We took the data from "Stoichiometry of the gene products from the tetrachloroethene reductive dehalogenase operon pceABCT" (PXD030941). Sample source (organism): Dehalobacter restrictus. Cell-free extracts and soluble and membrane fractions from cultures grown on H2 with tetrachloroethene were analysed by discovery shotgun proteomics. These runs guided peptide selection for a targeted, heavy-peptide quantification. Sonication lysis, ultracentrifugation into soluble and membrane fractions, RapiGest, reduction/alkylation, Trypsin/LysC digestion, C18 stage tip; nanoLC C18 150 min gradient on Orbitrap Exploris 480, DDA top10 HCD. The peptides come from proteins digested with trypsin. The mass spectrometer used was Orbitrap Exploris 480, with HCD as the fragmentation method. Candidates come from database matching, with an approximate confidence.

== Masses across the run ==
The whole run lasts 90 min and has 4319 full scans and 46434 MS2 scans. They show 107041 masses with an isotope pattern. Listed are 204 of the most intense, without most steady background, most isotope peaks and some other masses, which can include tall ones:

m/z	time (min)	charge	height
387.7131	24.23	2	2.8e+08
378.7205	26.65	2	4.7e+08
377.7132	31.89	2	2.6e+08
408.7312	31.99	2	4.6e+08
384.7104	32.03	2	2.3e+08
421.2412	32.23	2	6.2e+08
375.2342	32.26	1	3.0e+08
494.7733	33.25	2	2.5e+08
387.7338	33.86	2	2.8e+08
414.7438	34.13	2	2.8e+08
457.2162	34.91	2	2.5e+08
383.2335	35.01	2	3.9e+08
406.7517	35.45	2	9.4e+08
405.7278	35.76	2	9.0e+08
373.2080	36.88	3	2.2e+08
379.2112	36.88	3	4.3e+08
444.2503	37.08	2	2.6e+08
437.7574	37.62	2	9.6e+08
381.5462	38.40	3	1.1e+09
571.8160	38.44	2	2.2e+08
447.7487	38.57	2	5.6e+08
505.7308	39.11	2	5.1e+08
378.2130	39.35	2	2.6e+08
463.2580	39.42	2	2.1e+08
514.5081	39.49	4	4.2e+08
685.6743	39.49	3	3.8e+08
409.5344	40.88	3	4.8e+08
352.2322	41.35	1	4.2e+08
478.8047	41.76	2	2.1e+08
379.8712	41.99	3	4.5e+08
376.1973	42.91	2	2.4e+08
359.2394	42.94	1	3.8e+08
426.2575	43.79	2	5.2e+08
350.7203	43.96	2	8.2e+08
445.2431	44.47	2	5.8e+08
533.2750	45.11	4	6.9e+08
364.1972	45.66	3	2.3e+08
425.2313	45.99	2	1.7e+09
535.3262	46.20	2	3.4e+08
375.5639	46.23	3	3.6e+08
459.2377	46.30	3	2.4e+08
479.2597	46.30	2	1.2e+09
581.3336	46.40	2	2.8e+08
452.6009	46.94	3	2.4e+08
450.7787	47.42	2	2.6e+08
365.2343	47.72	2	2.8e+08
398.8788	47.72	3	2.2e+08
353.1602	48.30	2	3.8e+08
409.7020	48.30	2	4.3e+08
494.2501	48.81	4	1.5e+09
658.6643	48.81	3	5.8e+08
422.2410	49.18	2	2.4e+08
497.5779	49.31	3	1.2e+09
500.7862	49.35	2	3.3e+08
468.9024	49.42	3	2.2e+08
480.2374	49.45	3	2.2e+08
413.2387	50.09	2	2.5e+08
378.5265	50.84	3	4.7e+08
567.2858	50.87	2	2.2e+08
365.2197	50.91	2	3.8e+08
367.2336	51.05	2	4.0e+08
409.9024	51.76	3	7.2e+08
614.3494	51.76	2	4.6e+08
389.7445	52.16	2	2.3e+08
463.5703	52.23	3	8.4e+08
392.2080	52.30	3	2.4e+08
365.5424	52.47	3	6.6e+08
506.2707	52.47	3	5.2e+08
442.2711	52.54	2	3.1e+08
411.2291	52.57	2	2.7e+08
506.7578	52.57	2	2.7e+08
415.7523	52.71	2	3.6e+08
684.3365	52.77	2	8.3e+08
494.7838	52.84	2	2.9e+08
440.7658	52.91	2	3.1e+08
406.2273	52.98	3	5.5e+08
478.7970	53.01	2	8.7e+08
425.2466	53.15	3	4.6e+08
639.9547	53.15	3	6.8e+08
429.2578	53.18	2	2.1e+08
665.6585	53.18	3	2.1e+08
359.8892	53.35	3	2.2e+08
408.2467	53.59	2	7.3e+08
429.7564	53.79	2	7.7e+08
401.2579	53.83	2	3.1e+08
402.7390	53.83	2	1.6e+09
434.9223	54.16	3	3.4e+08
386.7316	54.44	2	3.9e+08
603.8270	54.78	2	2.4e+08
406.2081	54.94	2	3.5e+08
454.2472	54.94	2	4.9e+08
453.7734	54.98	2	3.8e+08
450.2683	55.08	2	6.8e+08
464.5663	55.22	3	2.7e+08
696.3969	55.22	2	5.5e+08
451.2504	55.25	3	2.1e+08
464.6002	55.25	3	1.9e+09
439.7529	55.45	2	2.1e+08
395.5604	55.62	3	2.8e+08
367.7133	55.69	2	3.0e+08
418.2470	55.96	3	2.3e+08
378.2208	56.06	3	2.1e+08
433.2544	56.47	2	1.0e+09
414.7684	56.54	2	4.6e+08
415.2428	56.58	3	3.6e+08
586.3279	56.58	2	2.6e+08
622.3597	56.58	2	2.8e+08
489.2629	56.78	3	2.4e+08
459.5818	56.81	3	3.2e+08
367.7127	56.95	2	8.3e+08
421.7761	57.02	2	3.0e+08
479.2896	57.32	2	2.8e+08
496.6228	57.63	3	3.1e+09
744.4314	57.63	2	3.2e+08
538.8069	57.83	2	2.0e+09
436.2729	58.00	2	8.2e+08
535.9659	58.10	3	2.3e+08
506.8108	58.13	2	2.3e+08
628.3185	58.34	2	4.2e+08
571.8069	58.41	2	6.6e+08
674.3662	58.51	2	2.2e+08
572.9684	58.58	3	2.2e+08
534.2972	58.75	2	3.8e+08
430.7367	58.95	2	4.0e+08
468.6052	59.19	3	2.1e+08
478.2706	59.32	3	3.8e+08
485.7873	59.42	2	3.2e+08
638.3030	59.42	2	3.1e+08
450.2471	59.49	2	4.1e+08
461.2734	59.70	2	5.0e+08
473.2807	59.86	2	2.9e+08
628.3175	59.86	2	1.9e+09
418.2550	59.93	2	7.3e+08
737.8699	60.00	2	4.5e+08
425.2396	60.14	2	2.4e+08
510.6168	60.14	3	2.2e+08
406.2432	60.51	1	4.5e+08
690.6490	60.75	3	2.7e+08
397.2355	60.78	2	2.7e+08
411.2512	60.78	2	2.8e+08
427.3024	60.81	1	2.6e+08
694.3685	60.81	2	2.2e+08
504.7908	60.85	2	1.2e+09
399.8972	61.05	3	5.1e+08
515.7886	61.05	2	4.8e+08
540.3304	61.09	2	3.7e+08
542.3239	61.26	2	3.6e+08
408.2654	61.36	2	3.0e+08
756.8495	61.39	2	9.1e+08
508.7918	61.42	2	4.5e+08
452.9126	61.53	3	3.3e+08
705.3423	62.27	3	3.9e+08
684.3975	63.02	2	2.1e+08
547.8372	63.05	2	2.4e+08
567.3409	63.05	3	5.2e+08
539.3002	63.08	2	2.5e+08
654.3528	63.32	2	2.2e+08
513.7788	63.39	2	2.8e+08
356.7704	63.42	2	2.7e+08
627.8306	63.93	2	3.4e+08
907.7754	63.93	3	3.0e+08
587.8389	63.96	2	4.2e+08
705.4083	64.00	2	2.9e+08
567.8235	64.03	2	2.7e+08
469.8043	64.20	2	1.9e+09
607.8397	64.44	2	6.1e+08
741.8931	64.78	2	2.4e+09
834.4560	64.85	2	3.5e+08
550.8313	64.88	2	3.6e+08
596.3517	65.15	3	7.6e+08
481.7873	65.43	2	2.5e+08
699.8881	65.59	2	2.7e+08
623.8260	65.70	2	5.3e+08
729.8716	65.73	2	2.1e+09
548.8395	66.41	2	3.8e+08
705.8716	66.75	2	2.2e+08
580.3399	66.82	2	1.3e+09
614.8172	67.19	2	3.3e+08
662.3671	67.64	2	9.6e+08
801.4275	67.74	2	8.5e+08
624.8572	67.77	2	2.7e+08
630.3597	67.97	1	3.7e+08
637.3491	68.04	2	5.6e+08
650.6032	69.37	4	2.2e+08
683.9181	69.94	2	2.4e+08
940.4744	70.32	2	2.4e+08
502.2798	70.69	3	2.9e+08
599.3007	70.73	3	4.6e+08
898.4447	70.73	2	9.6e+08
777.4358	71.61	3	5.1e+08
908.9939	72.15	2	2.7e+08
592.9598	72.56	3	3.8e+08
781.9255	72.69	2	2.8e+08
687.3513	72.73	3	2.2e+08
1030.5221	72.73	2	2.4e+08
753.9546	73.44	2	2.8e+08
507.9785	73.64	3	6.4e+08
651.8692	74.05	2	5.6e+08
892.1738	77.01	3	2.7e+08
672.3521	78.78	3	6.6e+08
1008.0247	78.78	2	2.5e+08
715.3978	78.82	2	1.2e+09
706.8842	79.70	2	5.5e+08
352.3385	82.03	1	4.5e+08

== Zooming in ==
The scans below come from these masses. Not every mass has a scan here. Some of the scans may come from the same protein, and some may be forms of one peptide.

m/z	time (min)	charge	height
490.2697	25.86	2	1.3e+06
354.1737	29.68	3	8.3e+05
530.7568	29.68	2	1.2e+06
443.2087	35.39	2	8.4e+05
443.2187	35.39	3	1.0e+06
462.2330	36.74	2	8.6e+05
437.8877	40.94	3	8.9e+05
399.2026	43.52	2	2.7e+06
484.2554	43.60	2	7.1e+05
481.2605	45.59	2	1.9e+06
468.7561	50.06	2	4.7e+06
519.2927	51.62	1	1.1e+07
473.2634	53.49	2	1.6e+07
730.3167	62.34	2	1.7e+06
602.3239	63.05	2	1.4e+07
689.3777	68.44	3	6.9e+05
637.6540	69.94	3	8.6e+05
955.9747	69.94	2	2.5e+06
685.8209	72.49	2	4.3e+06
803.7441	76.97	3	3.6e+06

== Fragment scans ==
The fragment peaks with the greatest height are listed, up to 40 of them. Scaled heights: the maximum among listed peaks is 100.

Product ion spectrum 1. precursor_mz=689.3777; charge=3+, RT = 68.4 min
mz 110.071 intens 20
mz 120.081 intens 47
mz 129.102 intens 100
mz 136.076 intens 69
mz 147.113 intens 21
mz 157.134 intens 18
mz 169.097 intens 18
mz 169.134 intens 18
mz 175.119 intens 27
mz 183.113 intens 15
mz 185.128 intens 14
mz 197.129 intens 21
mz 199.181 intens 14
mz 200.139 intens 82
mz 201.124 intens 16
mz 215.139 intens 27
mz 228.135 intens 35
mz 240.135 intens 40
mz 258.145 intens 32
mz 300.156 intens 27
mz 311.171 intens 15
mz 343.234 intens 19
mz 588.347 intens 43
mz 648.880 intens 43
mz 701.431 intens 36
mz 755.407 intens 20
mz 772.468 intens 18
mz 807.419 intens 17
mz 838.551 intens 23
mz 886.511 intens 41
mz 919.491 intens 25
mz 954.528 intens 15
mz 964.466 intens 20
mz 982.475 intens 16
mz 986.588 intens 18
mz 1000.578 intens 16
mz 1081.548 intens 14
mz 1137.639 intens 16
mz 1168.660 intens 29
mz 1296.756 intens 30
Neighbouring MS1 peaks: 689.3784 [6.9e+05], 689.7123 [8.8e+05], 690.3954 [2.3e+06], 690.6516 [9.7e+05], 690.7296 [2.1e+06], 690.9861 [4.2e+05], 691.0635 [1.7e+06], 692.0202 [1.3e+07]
Annotation:
175.119  y1 +R
588.347  y5
701.431  y6 +L
772.468  y7 +A
886.511  y8 +N
982.475  b11
1081.548  b12 +V
169.097  b2-H2O
964.466  b11-H2O
228.135  internal GGL
110.071  immonium H
Candidate: VSGGLHGVGMSVVNALSVNLR, fairly high
From: DNA gyrase subunit B (gyrB, A0A857DEN0)

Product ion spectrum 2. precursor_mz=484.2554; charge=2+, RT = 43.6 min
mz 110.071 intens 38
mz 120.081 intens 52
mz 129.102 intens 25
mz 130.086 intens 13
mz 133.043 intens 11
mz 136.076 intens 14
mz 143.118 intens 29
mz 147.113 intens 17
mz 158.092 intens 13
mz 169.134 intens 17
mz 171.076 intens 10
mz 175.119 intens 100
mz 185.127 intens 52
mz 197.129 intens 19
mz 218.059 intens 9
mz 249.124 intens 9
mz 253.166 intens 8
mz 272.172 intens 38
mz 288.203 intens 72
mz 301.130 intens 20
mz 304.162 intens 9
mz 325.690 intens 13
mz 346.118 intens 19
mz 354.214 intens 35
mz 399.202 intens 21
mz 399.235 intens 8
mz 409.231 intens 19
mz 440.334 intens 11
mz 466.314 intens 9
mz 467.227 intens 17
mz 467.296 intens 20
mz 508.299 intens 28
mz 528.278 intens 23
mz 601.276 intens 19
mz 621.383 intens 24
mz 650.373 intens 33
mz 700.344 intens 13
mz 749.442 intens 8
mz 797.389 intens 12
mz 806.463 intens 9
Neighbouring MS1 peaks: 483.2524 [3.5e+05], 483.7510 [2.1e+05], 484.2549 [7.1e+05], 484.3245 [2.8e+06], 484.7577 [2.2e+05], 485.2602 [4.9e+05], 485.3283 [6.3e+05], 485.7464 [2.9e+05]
Annotation:
147.113  y1 +K
601.276  y5
700.344  y6 +V
399.202  y7²⁺ +P
129.102  y1-H2O
130.086  y1-NH3
143.118  a2
110.071  immonium H
Candidate: GIPVDMHAK, fairly high
From: DNA gyrase subunit B (gyrB, A0A857DEN0)

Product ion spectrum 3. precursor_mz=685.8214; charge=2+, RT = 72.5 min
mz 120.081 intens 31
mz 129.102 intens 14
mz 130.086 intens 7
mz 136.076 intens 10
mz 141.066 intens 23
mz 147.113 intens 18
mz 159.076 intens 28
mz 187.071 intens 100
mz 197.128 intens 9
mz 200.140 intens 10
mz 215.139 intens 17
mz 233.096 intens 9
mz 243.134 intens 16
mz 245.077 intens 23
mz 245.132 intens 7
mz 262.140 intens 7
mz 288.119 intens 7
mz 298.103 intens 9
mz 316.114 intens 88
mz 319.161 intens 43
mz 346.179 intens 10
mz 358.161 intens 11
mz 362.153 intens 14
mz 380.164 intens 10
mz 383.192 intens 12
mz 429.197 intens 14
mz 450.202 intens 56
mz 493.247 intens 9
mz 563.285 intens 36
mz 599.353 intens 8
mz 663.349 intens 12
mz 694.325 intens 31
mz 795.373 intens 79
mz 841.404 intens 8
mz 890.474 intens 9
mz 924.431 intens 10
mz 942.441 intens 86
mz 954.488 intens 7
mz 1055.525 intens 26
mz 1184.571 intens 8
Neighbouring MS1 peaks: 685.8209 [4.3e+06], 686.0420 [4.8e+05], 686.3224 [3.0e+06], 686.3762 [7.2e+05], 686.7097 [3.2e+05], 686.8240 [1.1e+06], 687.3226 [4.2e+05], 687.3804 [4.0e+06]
Annotation:
147.113  y1 +K
262.140  y2 +D
319.161  y3 +G
450.202  y4 +M
563.285  y5 +L
694.325  y6 +M
795.373  y7 +T
942.441  y8 +F
1055.525  y9 +L
1184.571  y10 +E
187.071  b2 +AD
316.114  b3 +E
429.197  b4 +L
129.102  y1-H2O
130.086  y1-NH3
924.431  y8-H2O
298.103  b3-H2O
159.076  a2
288.119  a3
215.139  internal EL-CO
233.096  internal TM
243.134  internal EL
245.077  internal DE
245.132  internal ML
346.179  internal TML
358.161  internal DEL
362.153  internal FTM-H2O
380.164  internal FTM
493.247  internal LFTM
120.081  immonium F
Candidate: ADELFTMLMGDK, high
From: DNA gyrase subunit B (gyrB, A0A857DEN0)
Looks chimeric with: ALGGEQVDAILVGGIGAGALM[Oxidation]K/3 at m/z 686.04, with y7 663.349, b9 841.404, y10 890.474, b10 954.488

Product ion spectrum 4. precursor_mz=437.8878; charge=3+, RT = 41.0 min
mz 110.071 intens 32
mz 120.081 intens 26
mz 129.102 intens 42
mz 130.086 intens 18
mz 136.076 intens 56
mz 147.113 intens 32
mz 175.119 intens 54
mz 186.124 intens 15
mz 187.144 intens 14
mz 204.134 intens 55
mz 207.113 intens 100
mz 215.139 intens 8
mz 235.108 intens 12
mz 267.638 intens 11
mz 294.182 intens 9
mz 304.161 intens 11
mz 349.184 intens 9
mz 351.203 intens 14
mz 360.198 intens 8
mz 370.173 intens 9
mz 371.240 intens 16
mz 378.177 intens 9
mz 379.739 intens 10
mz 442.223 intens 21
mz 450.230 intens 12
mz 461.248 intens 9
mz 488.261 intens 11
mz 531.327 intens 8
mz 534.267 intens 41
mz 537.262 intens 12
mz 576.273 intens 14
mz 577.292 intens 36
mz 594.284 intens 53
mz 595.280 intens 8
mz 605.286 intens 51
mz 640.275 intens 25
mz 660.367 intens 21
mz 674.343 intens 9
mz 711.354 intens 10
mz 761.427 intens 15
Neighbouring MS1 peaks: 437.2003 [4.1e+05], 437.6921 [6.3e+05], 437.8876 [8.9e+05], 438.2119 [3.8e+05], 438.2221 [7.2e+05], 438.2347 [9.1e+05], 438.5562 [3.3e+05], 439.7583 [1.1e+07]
Annotation:
175.119  y1 +R
349.184  y3 +SS
450.230  y4 +T
537.262  y5 +S
594.284  y6 +G
442.223  b4
605.286  b5 +Y
576.273  y6-H2O
577.292  a5
136.076  immonium Y
Candidate: RPGMYIGSTSSR, high
From: DNA gyrase subunit B (gyrB, A0A857DEN0)

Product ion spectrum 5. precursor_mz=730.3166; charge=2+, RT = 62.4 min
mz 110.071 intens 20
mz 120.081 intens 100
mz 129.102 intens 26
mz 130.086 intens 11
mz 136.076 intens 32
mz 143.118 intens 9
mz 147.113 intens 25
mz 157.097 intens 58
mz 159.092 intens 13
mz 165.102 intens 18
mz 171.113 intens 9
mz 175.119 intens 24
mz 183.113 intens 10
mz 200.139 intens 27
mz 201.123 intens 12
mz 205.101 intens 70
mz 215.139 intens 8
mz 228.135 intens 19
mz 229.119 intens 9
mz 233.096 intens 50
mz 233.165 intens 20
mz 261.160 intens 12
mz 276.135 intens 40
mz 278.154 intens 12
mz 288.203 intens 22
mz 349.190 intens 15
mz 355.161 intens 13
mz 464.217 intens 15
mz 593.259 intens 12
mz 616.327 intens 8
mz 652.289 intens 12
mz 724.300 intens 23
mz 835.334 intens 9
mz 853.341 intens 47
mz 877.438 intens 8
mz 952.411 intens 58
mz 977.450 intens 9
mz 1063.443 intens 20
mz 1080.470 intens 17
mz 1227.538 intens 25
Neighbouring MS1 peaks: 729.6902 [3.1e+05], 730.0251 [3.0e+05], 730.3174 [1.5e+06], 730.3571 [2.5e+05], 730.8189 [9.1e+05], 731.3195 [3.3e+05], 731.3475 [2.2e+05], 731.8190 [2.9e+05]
Annotation:
147.113  y1 +K
278.154  y2 +M
349.190  y3 +A
464.217  y4 +D
593.259  y5 +E
724.300  y6 +M
853.341  y7 +E
952.411  y8 +V
1080.470  y9 +Q
1227.538  y10 +F
233.096  b2 +TM
129.102  y1-H2O
130.086  y1-NH3
835.334  y7-H2O
1063.443  y9-NH3
205.101  a2
200.139  internal QV-CO
201.123  internal VE-CO
228.135  internal QV
229.119  internal VE
276.135  internal FQ
120.081  immonium F
Candidate: TMFQVEMEDAMK, high
From: DNA gyrase subunit B (gyrB, A0A857DEN0)

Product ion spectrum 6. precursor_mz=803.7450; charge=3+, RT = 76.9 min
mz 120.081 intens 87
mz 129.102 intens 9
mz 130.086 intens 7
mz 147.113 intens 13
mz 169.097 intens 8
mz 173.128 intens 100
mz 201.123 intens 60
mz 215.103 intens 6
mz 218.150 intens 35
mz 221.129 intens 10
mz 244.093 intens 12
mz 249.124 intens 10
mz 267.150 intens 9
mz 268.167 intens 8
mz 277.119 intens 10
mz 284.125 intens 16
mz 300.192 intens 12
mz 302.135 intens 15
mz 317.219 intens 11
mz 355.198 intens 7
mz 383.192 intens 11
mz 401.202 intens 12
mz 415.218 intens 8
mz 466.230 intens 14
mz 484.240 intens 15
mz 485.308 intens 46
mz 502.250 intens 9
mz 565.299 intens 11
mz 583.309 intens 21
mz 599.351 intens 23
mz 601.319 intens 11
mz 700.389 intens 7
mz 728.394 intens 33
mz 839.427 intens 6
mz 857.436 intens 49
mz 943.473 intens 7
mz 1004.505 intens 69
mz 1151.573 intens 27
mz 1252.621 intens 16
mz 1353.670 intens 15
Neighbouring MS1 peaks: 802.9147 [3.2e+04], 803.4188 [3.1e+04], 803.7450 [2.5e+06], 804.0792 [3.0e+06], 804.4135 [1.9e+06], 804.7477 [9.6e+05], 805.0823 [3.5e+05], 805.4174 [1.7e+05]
Annotation:
147.113  y1 +K
218.150  y2 +A
317.219  y3 +V
485.308  y5 +PA
599.351  y6 +N
728.394  y7 +E
857.436  y8 +E
1004.505  y9 +F
1151.573  y10 +F
1252.621  y11 +T
1353.670  y12 +T
201.123  b2 +SI
300.192  b3 +V
415.218  b4 +D
502.250  b5 +S
601.319  b6 +V
700.389  b7 +V
943.473  b10 +GEG
129.102  y1-H2O
130.086  y1-NH3
839.427  y8-H2O
484.240  b5-H2O
583.309  b6-H2O
173.128  a2
169.097  internal PA
215.103  internal VD
221.129  internal TF-CO
244.093  internal EN
249.124  internal TF
268.167  internal PAV
277.119  internal FE
284.125  internal VDS-H2O
302.135  internal VDS
401.202  internal VDSV
120.081  immonium F
Candidate: SIVDSVVGEGLTTFFEENPAVAK, high
From: DNA gyrase subunit B (gyrB, A0A857DEN0)

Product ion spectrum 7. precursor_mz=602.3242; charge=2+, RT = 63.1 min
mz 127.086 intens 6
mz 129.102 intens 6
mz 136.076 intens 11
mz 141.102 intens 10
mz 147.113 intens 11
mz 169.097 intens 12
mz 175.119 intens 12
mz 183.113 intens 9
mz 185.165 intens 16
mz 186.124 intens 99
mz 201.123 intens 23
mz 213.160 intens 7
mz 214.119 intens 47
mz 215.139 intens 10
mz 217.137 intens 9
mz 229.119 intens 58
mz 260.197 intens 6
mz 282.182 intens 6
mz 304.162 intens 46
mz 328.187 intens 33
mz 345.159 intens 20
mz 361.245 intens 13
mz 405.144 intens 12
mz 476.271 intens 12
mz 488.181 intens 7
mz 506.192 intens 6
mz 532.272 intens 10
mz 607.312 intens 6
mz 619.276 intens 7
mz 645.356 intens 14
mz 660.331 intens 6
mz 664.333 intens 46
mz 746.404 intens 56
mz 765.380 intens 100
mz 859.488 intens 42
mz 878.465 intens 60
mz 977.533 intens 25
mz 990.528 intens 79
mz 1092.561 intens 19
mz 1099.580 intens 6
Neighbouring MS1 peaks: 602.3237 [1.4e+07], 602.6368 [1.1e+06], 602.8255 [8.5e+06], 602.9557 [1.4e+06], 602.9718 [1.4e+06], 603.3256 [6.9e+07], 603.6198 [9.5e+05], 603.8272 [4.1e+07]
Annotation:
175.119  y1 +R
304.162  y2 +E
532.272  y4 +ID
645.356  y5 +L
746.404  y6 +T
859.488  y7 +I
990.528  y8 +M
214.119  b2 +NV
345.159  b3 +M
186.124  a2
201.123  internal ID-CO
215.139  internal IT
229.119  internal ID
Candidate: NVMITLIDER, high
From: DNA gyrase subunit B (gyrB, A0A857DEN0)

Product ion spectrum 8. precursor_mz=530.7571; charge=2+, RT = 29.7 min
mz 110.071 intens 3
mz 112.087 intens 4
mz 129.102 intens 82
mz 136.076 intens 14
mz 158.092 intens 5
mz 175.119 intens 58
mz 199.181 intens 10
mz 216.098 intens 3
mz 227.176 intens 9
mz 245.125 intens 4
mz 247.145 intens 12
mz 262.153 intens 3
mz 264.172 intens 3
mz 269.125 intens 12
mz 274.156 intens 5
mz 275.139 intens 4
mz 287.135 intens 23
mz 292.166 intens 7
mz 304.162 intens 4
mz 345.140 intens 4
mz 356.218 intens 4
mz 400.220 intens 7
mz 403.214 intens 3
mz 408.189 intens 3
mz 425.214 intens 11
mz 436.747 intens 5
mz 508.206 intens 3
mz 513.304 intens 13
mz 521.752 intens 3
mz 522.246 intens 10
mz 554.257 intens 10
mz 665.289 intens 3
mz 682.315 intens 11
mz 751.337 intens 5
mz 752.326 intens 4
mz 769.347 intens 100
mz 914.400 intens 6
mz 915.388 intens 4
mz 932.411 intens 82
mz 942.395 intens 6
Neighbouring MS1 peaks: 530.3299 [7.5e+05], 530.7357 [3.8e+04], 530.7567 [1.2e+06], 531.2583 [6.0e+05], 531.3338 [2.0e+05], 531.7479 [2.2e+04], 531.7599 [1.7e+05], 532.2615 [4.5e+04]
Annotation:
175.119  y1 +R
262.153  y2 +S
425.214  y3 +Y
554.257  y4 +E
682.315  y5 +Q
769.347  y6 +S
932.411  y7 +Y
292.166  b2 +KY
158.092  y1-NH3
245.125  y2-NH3
408.189  y3-NH3
665.289  y5-NH3
751.337  y6-H2O
752.326  y6-NH3
914.400  y7-H2O
915.388  y7-NH3
274.156  b2-H2O
275.139  b2-NH3
264.172  a2
521.752  precursor-H2O²⁺
522.246  precursor-NH3²⁺
216.098  internal SQ
345.140  internal SQE
508.206  internal YSQE
112.087  immonium R-NH3
136.076  immonium Y
Candidate: KYSQEYSR, high
From: DNA gyrase subunit B (gyrB, A0A857DEN0)

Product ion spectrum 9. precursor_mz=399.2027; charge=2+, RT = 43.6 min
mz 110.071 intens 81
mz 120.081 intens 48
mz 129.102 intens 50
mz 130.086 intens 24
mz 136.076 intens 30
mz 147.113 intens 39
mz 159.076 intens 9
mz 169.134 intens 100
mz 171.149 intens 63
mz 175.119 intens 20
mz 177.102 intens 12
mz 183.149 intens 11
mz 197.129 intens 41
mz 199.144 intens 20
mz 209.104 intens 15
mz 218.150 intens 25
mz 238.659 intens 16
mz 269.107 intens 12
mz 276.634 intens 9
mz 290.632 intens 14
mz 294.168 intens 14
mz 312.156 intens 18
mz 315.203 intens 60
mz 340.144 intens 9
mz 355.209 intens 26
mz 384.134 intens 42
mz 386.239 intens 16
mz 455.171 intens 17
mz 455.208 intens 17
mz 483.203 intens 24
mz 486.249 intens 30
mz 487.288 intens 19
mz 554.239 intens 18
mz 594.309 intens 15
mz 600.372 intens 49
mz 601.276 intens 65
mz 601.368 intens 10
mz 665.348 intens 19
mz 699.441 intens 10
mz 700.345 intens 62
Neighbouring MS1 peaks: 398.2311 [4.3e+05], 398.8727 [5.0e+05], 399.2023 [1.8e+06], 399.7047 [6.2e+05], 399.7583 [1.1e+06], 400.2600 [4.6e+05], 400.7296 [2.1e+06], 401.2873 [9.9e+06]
Against scan 2, this peptide measures about 170.11 Da lighter. The peaks in common include that scan's y1, y5 and y6.
Annotation:
147.113  y1 +K
218.150  y2 +A
355.209  y3 +H
486.249  y4 +M
601.276  y5 +D
700.345  y6 +V
197.129  b2 +PV
312.156  b3 +D
290.632  b5²⁺ +MH
129.102  y1-H2O
130.086  y1-NH3
169.134  a2
209.104  internal HA
269.107  internal MH
340.144  internal MHA
384.134  internal DMH
455.171  internal DMHA
483.203  internal VDMH
110.071  immonium H
Candidate: PVDMHAK, high
From: DNA gyrase subunit B (gyrB, A0A857DEN0)

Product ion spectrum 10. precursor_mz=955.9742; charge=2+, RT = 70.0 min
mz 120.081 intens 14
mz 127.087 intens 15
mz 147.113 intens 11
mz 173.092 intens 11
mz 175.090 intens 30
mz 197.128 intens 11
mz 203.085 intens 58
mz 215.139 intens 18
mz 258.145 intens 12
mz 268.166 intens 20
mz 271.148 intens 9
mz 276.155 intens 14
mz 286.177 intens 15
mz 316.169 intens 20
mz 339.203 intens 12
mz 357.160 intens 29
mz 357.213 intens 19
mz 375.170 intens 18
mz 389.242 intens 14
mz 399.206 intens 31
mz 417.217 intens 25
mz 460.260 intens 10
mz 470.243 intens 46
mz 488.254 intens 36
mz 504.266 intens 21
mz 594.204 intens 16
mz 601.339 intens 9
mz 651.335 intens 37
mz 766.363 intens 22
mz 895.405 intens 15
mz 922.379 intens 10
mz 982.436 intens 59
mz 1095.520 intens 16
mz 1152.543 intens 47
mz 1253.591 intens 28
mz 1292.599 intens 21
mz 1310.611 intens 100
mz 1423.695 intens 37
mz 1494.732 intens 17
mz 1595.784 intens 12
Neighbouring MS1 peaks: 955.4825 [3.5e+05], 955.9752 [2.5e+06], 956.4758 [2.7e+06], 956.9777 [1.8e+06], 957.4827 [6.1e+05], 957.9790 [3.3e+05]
Annotation:
147.113  y1 +K
276.155  y2 +E
389.242  y3 +I
504.266  y4 +D
651.335  y5 +F
766.363  y6 +D
895.405  y7 +E
982.436  y8 +S
1095.520  y9 +I
1152.543  y10 +G
1253.591  y11 +T
1310.611  y12 +G
1423.695  y13 +L
1494.732  y14 +A
1595.784  y15 +T
203.085  b2 +AM
316.169  b3 +I
417.217  b4 +T
488.254  b5 +A
601.339  b6 +L
258.145  y2-H2O
1292.599  y12-H2O
399.206  b4-H2O
470.243  b5-H2O
175.090  a2
460.260  a5
173.092  internal TA
197.128  internal IT-H2O
215.139  internal IT
268.166  internal ITA-H2O
286.177  internal ITA
120.081  immonium F
Candidate: AMITALGTGISEDFDIEK, high
From: DNA gyrase subunit B (gyrB, A0A857DEN0)

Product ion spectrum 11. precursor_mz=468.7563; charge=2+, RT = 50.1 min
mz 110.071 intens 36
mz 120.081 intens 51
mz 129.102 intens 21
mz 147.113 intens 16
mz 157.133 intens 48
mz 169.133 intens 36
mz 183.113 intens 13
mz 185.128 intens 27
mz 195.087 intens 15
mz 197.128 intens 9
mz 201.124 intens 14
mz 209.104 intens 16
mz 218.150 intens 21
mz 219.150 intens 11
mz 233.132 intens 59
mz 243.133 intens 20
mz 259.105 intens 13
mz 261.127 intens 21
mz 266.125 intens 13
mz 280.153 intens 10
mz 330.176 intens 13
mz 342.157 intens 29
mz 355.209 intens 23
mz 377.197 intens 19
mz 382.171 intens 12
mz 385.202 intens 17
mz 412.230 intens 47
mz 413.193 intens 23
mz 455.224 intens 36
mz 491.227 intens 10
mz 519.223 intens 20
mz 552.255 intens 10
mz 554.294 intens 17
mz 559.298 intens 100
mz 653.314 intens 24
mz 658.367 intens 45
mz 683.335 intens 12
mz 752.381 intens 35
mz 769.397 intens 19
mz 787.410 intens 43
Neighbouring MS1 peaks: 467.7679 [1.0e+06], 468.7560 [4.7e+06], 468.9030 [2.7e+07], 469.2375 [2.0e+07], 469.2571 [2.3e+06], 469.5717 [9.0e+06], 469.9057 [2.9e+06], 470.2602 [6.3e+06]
Annotation:
147.113  y1 +K
377.197  y3 +TE
653.314  y5 +FE
752.381  y6 +V
185.128  b2 +AI
129.102  y1-H2O
157.133  a2
120.081  immonium F
Candidate: AIVFETEK, medium
From: DNA gyrase subunit B (gyrB, A0A857DEN0), if the peptide is right
Looks chimeric with: M[Oxidation]LSGGGVEVFGHAK/3 at m/z 468.90, with y2 218.150, b2 261.127, y3 355.209, y4 412.230, b6 519.223, y5 559.298, y6 658.367, y7 787.410

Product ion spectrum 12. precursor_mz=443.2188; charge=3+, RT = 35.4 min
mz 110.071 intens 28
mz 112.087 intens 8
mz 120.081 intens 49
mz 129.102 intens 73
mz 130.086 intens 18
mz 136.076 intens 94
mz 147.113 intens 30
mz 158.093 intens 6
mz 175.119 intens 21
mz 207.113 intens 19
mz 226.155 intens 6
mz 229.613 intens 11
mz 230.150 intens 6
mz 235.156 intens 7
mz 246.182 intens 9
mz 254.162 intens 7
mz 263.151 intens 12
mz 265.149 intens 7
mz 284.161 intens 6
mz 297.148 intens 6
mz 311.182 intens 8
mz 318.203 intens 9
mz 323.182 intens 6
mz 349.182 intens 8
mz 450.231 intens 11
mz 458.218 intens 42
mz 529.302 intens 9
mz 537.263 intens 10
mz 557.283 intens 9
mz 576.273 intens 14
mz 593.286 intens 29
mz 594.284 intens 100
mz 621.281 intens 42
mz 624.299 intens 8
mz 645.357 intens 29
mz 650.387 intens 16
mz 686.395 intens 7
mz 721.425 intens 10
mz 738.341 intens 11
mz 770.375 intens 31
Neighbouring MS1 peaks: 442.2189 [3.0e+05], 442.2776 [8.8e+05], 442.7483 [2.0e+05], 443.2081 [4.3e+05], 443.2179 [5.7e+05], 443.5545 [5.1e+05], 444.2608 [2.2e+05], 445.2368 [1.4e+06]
Relative to scan 4, this peptide measures about 15.99 Da heavier. The peaks in common include scan 4's y1, y3, y4, y5 and y6. Shifted by that mass: that scan's b4 to 458.218, b5 to 621.281.
Annotation:
175.119  y1 +R
349.182  y3 +SS
450.231  y4 +T
537.263  y5 +S
594.284  y6 +G
254.162  b2 +RP
311.182  b3 +G
458.218  b4 +M[Oxidation]
229.613  b4²⁺
621.281  b5 +Y
158.093  y1-NH3
576.273  y6-H2O
557.283  b5-CH4SO
593.286  a5
112.087  immonium R-NH3
136.076  immonium Y
Candidate: RPGM[Oxidation]YIGSTSSR, high
From: DNA gyrase subunit B (gyrB, A0A857DEN0)

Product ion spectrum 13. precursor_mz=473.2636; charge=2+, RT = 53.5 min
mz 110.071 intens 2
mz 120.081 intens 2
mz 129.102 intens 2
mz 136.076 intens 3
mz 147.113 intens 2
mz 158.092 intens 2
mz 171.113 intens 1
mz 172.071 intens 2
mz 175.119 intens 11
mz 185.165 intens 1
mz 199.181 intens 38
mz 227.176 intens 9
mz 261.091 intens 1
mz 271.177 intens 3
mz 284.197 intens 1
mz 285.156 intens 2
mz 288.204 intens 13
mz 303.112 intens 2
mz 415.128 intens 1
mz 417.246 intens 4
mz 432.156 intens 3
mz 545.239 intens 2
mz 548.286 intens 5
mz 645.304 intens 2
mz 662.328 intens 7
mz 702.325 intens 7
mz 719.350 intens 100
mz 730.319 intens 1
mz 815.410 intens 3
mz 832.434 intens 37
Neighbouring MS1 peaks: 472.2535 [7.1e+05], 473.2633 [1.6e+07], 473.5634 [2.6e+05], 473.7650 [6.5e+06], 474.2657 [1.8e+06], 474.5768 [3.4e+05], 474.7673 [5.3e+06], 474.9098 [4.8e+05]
Annotation:
175.119  y1 +R
288.204  y2 +I
417.246  y3 +E
548.286  y4 +M
662.328  y5 +N
719.350  y6 +G
832.434  y7 +L
227.176  b2 +IL
284.197  b3 +G
158.092  y1-NH3
271.177  y2-NH3
645.304  y5-NH3
702.325  y6-NH3
815.410  y7-NH3
199.181  a2
171.113  internal LG
172.071  internal GN
261.091  internal ME
285.156  internal LGN
303.112  internal GNM
432.156  internal GNME
Candidate: ILGNMEIR, high
From: DNA gyrase subunit B (gyrB, A0A857DEN0)

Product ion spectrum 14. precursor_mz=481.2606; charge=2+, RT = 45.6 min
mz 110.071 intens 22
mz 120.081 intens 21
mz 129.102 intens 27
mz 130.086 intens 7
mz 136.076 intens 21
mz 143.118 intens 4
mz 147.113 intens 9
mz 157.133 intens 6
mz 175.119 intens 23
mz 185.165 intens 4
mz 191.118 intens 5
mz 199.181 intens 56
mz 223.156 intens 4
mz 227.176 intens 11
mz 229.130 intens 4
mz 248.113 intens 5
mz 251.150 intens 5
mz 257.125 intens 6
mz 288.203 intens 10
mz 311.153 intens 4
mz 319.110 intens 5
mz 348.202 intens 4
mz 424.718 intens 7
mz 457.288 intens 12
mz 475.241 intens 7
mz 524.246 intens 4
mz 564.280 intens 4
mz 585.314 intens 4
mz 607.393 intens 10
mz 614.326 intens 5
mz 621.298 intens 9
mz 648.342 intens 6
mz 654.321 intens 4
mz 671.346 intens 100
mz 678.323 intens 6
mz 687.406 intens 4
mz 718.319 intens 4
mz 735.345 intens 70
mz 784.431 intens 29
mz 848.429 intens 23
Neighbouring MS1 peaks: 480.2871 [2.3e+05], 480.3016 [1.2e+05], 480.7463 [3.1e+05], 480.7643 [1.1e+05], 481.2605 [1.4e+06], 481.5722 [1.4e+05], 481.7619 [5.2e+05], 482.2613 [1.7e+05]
Relative to scan 13, the neutral mass is about 15.99 Da heavier. Shared peaks include scan 13's b2, y1 and y2. Moved by the same mass: that scan's y4 to 564.280, y5 to 678.323, y6 to 735.345, y7 to 848.429.
Annotation:
175.119  y1 +R
288.203  y2 +I
564.280  y4 +M[Oxidation]E
678.323  y5 +N
735.345  y6 +G
848.429  y7 +L
424.718  y7²⁺
227.176  b2 +IL
614.326  y5-CH4SO
671.346  y6-CH4SO
718.319  y6-NH3
784.431  y7-CH4SO
199.181  a2
Candidate: ILGNM[Oxidation]EIR, high
From: DNA gyrase subunit B (gyrB, A0A857DEN0)

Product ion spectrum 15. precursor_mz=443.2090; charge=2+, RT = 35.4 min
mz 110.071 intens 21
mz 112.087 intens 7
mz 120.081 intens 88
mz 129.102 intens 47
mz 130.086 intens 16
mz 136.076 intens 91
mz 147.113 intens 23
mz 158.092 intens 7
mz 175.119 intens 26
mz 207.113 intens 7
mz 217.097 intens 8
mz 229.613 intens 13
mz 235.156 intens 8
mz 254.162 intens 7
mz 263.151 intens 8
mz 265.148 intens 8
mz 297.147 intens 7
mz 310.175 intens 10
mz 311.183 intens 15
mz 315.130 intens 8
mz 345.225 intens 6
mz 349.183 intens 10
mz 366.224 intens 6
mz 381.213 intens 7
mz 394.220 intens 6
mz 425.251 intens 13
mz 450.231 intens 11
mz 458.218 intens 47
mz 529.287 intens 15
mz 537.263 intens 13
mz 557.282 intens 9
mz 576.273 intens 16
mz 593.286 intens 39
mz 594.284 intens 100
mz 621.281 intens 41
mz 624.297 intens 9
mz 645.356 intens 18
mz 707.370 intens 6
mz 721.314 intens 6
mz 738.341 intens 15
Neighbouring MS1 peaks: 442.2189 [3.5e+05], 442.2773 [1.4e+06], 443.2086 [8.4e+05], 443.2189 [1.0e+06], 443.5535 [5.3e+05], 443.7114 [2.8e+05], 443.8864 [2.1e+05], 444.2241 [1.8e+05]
Annotation:
147.113  y1 +K
310.175  y2 +Y
381.213  y3 +A
624.297  y5 +NE
738.341  y6 +N
129.102  y1-H2O
130.086  y1-NH3
721.314  y6-NH3
315.130  internal NEA
120.081  immonium F
136.076  immonium Y
Candidate: FNNEAYK, high
From: DNA gyrase subunit B (gyrB, A0A857DEN0)
Looks chimeric with: RPGM[Oxidation]YIGSTSSR/3 at m/z 443.22, with y1 175.119, b2 254.162, b3 311.183, y3 349.183, y4 450.231, b4 458.218, y5 537.263, y6 594.284, b5 621.281, y7 707.370

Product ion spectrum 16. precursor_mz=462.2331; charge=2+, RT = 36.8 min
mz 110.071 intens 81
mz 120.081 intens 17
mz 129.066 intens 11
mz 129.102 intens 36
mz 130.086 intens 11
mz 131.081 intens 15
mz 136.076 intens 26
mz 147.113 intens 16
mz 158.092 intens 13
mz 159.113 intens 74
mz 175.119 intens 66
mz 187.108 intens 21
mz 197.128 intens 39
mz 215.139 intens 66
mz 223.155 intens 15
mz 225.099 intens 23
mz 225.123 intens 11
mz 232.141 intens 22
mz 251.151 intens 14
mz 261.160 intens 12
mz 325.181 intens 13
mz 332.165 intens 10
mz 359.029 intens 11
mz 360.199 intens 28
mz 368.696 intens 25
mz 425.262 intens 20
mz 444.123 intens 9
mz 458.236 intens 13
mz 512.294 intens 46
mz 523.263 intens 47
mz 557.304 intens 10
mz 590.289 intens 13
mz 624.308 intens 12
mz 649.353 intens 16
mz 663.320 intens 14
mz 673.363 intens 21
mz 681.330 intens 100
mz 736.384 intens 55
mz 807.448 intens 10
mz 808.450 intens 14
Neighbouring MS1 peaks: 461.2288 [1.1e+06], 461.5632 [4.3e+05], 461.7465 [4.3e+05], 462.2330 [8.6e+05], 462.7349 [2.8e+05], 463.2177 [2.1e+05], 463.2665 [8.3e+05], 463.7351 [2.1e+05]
Annotation:
175.119  y1 +R
232.141  y2 +G
360.199  y3 +Q
523.263  y4 +Y
624.308  y5 +T
681.330  y6 +G
158.092  y1-NH3
663.320  y6-H2O
332.165  y6-H2O²⁺
225.123  b2-H2O
215.139  a2
136.076  immonium Y
Candidate: EIGTYQGR, high
From: DNA gyrase subunit B (gyrB, A0A857DEN0)

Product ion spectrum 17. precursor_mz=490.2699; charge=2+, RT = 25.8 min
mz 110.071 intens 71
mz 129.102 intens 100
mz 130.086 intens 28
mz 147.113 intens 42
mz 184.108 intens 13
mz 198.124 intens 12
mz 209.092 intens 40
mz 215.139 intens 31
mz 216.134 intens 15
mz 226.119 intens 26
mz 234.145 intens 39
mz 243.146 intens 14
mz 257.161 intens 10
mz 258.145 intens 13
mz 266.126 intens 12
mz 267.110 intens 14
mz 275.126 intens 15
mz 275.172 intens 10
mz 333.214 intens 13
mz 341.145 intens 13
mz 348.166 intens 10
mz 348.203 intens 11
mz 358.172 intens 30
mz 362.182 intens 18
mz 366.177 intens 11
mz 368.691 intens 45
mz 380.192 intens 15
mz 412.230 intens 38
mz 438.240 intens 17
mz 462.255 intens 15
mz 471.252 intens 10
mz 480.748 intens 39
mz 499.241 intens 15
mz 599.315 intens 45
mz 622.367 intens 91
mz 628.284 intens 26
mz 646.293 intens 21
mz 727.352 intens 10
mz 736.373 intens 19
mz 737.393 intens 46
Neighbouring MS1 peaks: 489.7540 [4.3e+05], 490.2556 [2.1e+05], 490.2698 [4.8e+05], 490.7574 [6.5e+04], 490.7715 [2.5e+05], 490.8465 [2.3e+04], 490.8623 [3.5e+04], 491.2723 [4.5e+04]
Annotation:
147.113  y1 +K
275.172  y2 +Q
412.230  y3 +H
622.367  y5 +PI
737.393  y6 +D
243.146  b2 +NK
358.172  b3 +D
129.102  y1-H2O
130.086  y1-NH3
257.161  y2-H2O
258.145  y2-NH3
226.119  b2-NH3
341.145  b3-NH3
348.203  internal PIH
110.071  immonium H
Candidate: NKDPIHQK, high
From: DNA gyrase subunit B (gyrB, A0A857DEN0)
Looks chimeric with: ELHHEVSK/2 at m/z 489.75, with y2 234.145, y3 333.214, b3 380.192, y4 462.255, y5 599.315, b5 646.293, y6 736.373

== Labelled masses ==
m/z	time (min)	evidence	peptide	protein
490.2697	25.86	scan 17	NKDPIHQK	gyrB
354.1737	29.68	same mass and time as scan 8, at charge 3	KYSQEYSR	gyrB
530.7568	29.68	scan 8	KYSQEYSR	gyrB
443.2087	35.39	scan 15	FNNEAYK	gyrB
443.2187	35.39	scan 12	RPGM[Oxidation]YIGSTSSR	gyrB
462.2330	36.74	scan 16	EIGTYQGR	gyrB
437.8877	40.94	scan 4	RPGMYIGSTSSR	gyrB
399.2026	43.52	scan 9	PVDMHAK	gyrB
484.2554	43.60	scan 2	GIPVDMHAK	gyrB
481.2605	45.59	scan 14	ILGNM[Oxidation]EIR	gyrB
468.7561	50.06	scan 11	AIVFETEK (uncertain)	gyrB, if the peptide is right
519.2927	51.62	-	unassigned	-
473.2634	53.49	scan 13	ILGNMEIR	gyrB
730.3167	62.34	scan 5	TMFQVEMEDAMK	gyrB
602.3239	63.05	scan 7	NVMITLIDER	gyrB
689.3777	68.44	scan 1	VSGGLHGVGMSVVNALSVNLR	gyrB
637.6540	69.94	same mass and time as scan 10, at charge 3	AMITALGTGISEDFDIEK	gyrB
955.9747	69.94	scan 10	AMITALGTGISEDFDIEK	gyrB
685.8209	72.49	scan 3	ADELFTMLMGDK	gyrB
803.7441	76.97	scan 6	SIVDSVVGEGLTTFFEENPAVAK	gyrB

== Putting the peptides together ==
- Scans 1, 2, 3, 4, 5, 6, 7, 8, 9, 10, 12, 13, 14, 15, 16 and 17: 14 peptides of DNA gyrase subunit B (gyrB, A0A857DEN0). These scans cover residues 34-45, 88-96, 115-142, 151-158, 167-174, 211-220, 243-250, 358-380, 472-497 and 601-624 of its 644 residues. Scan 11 may belong here too.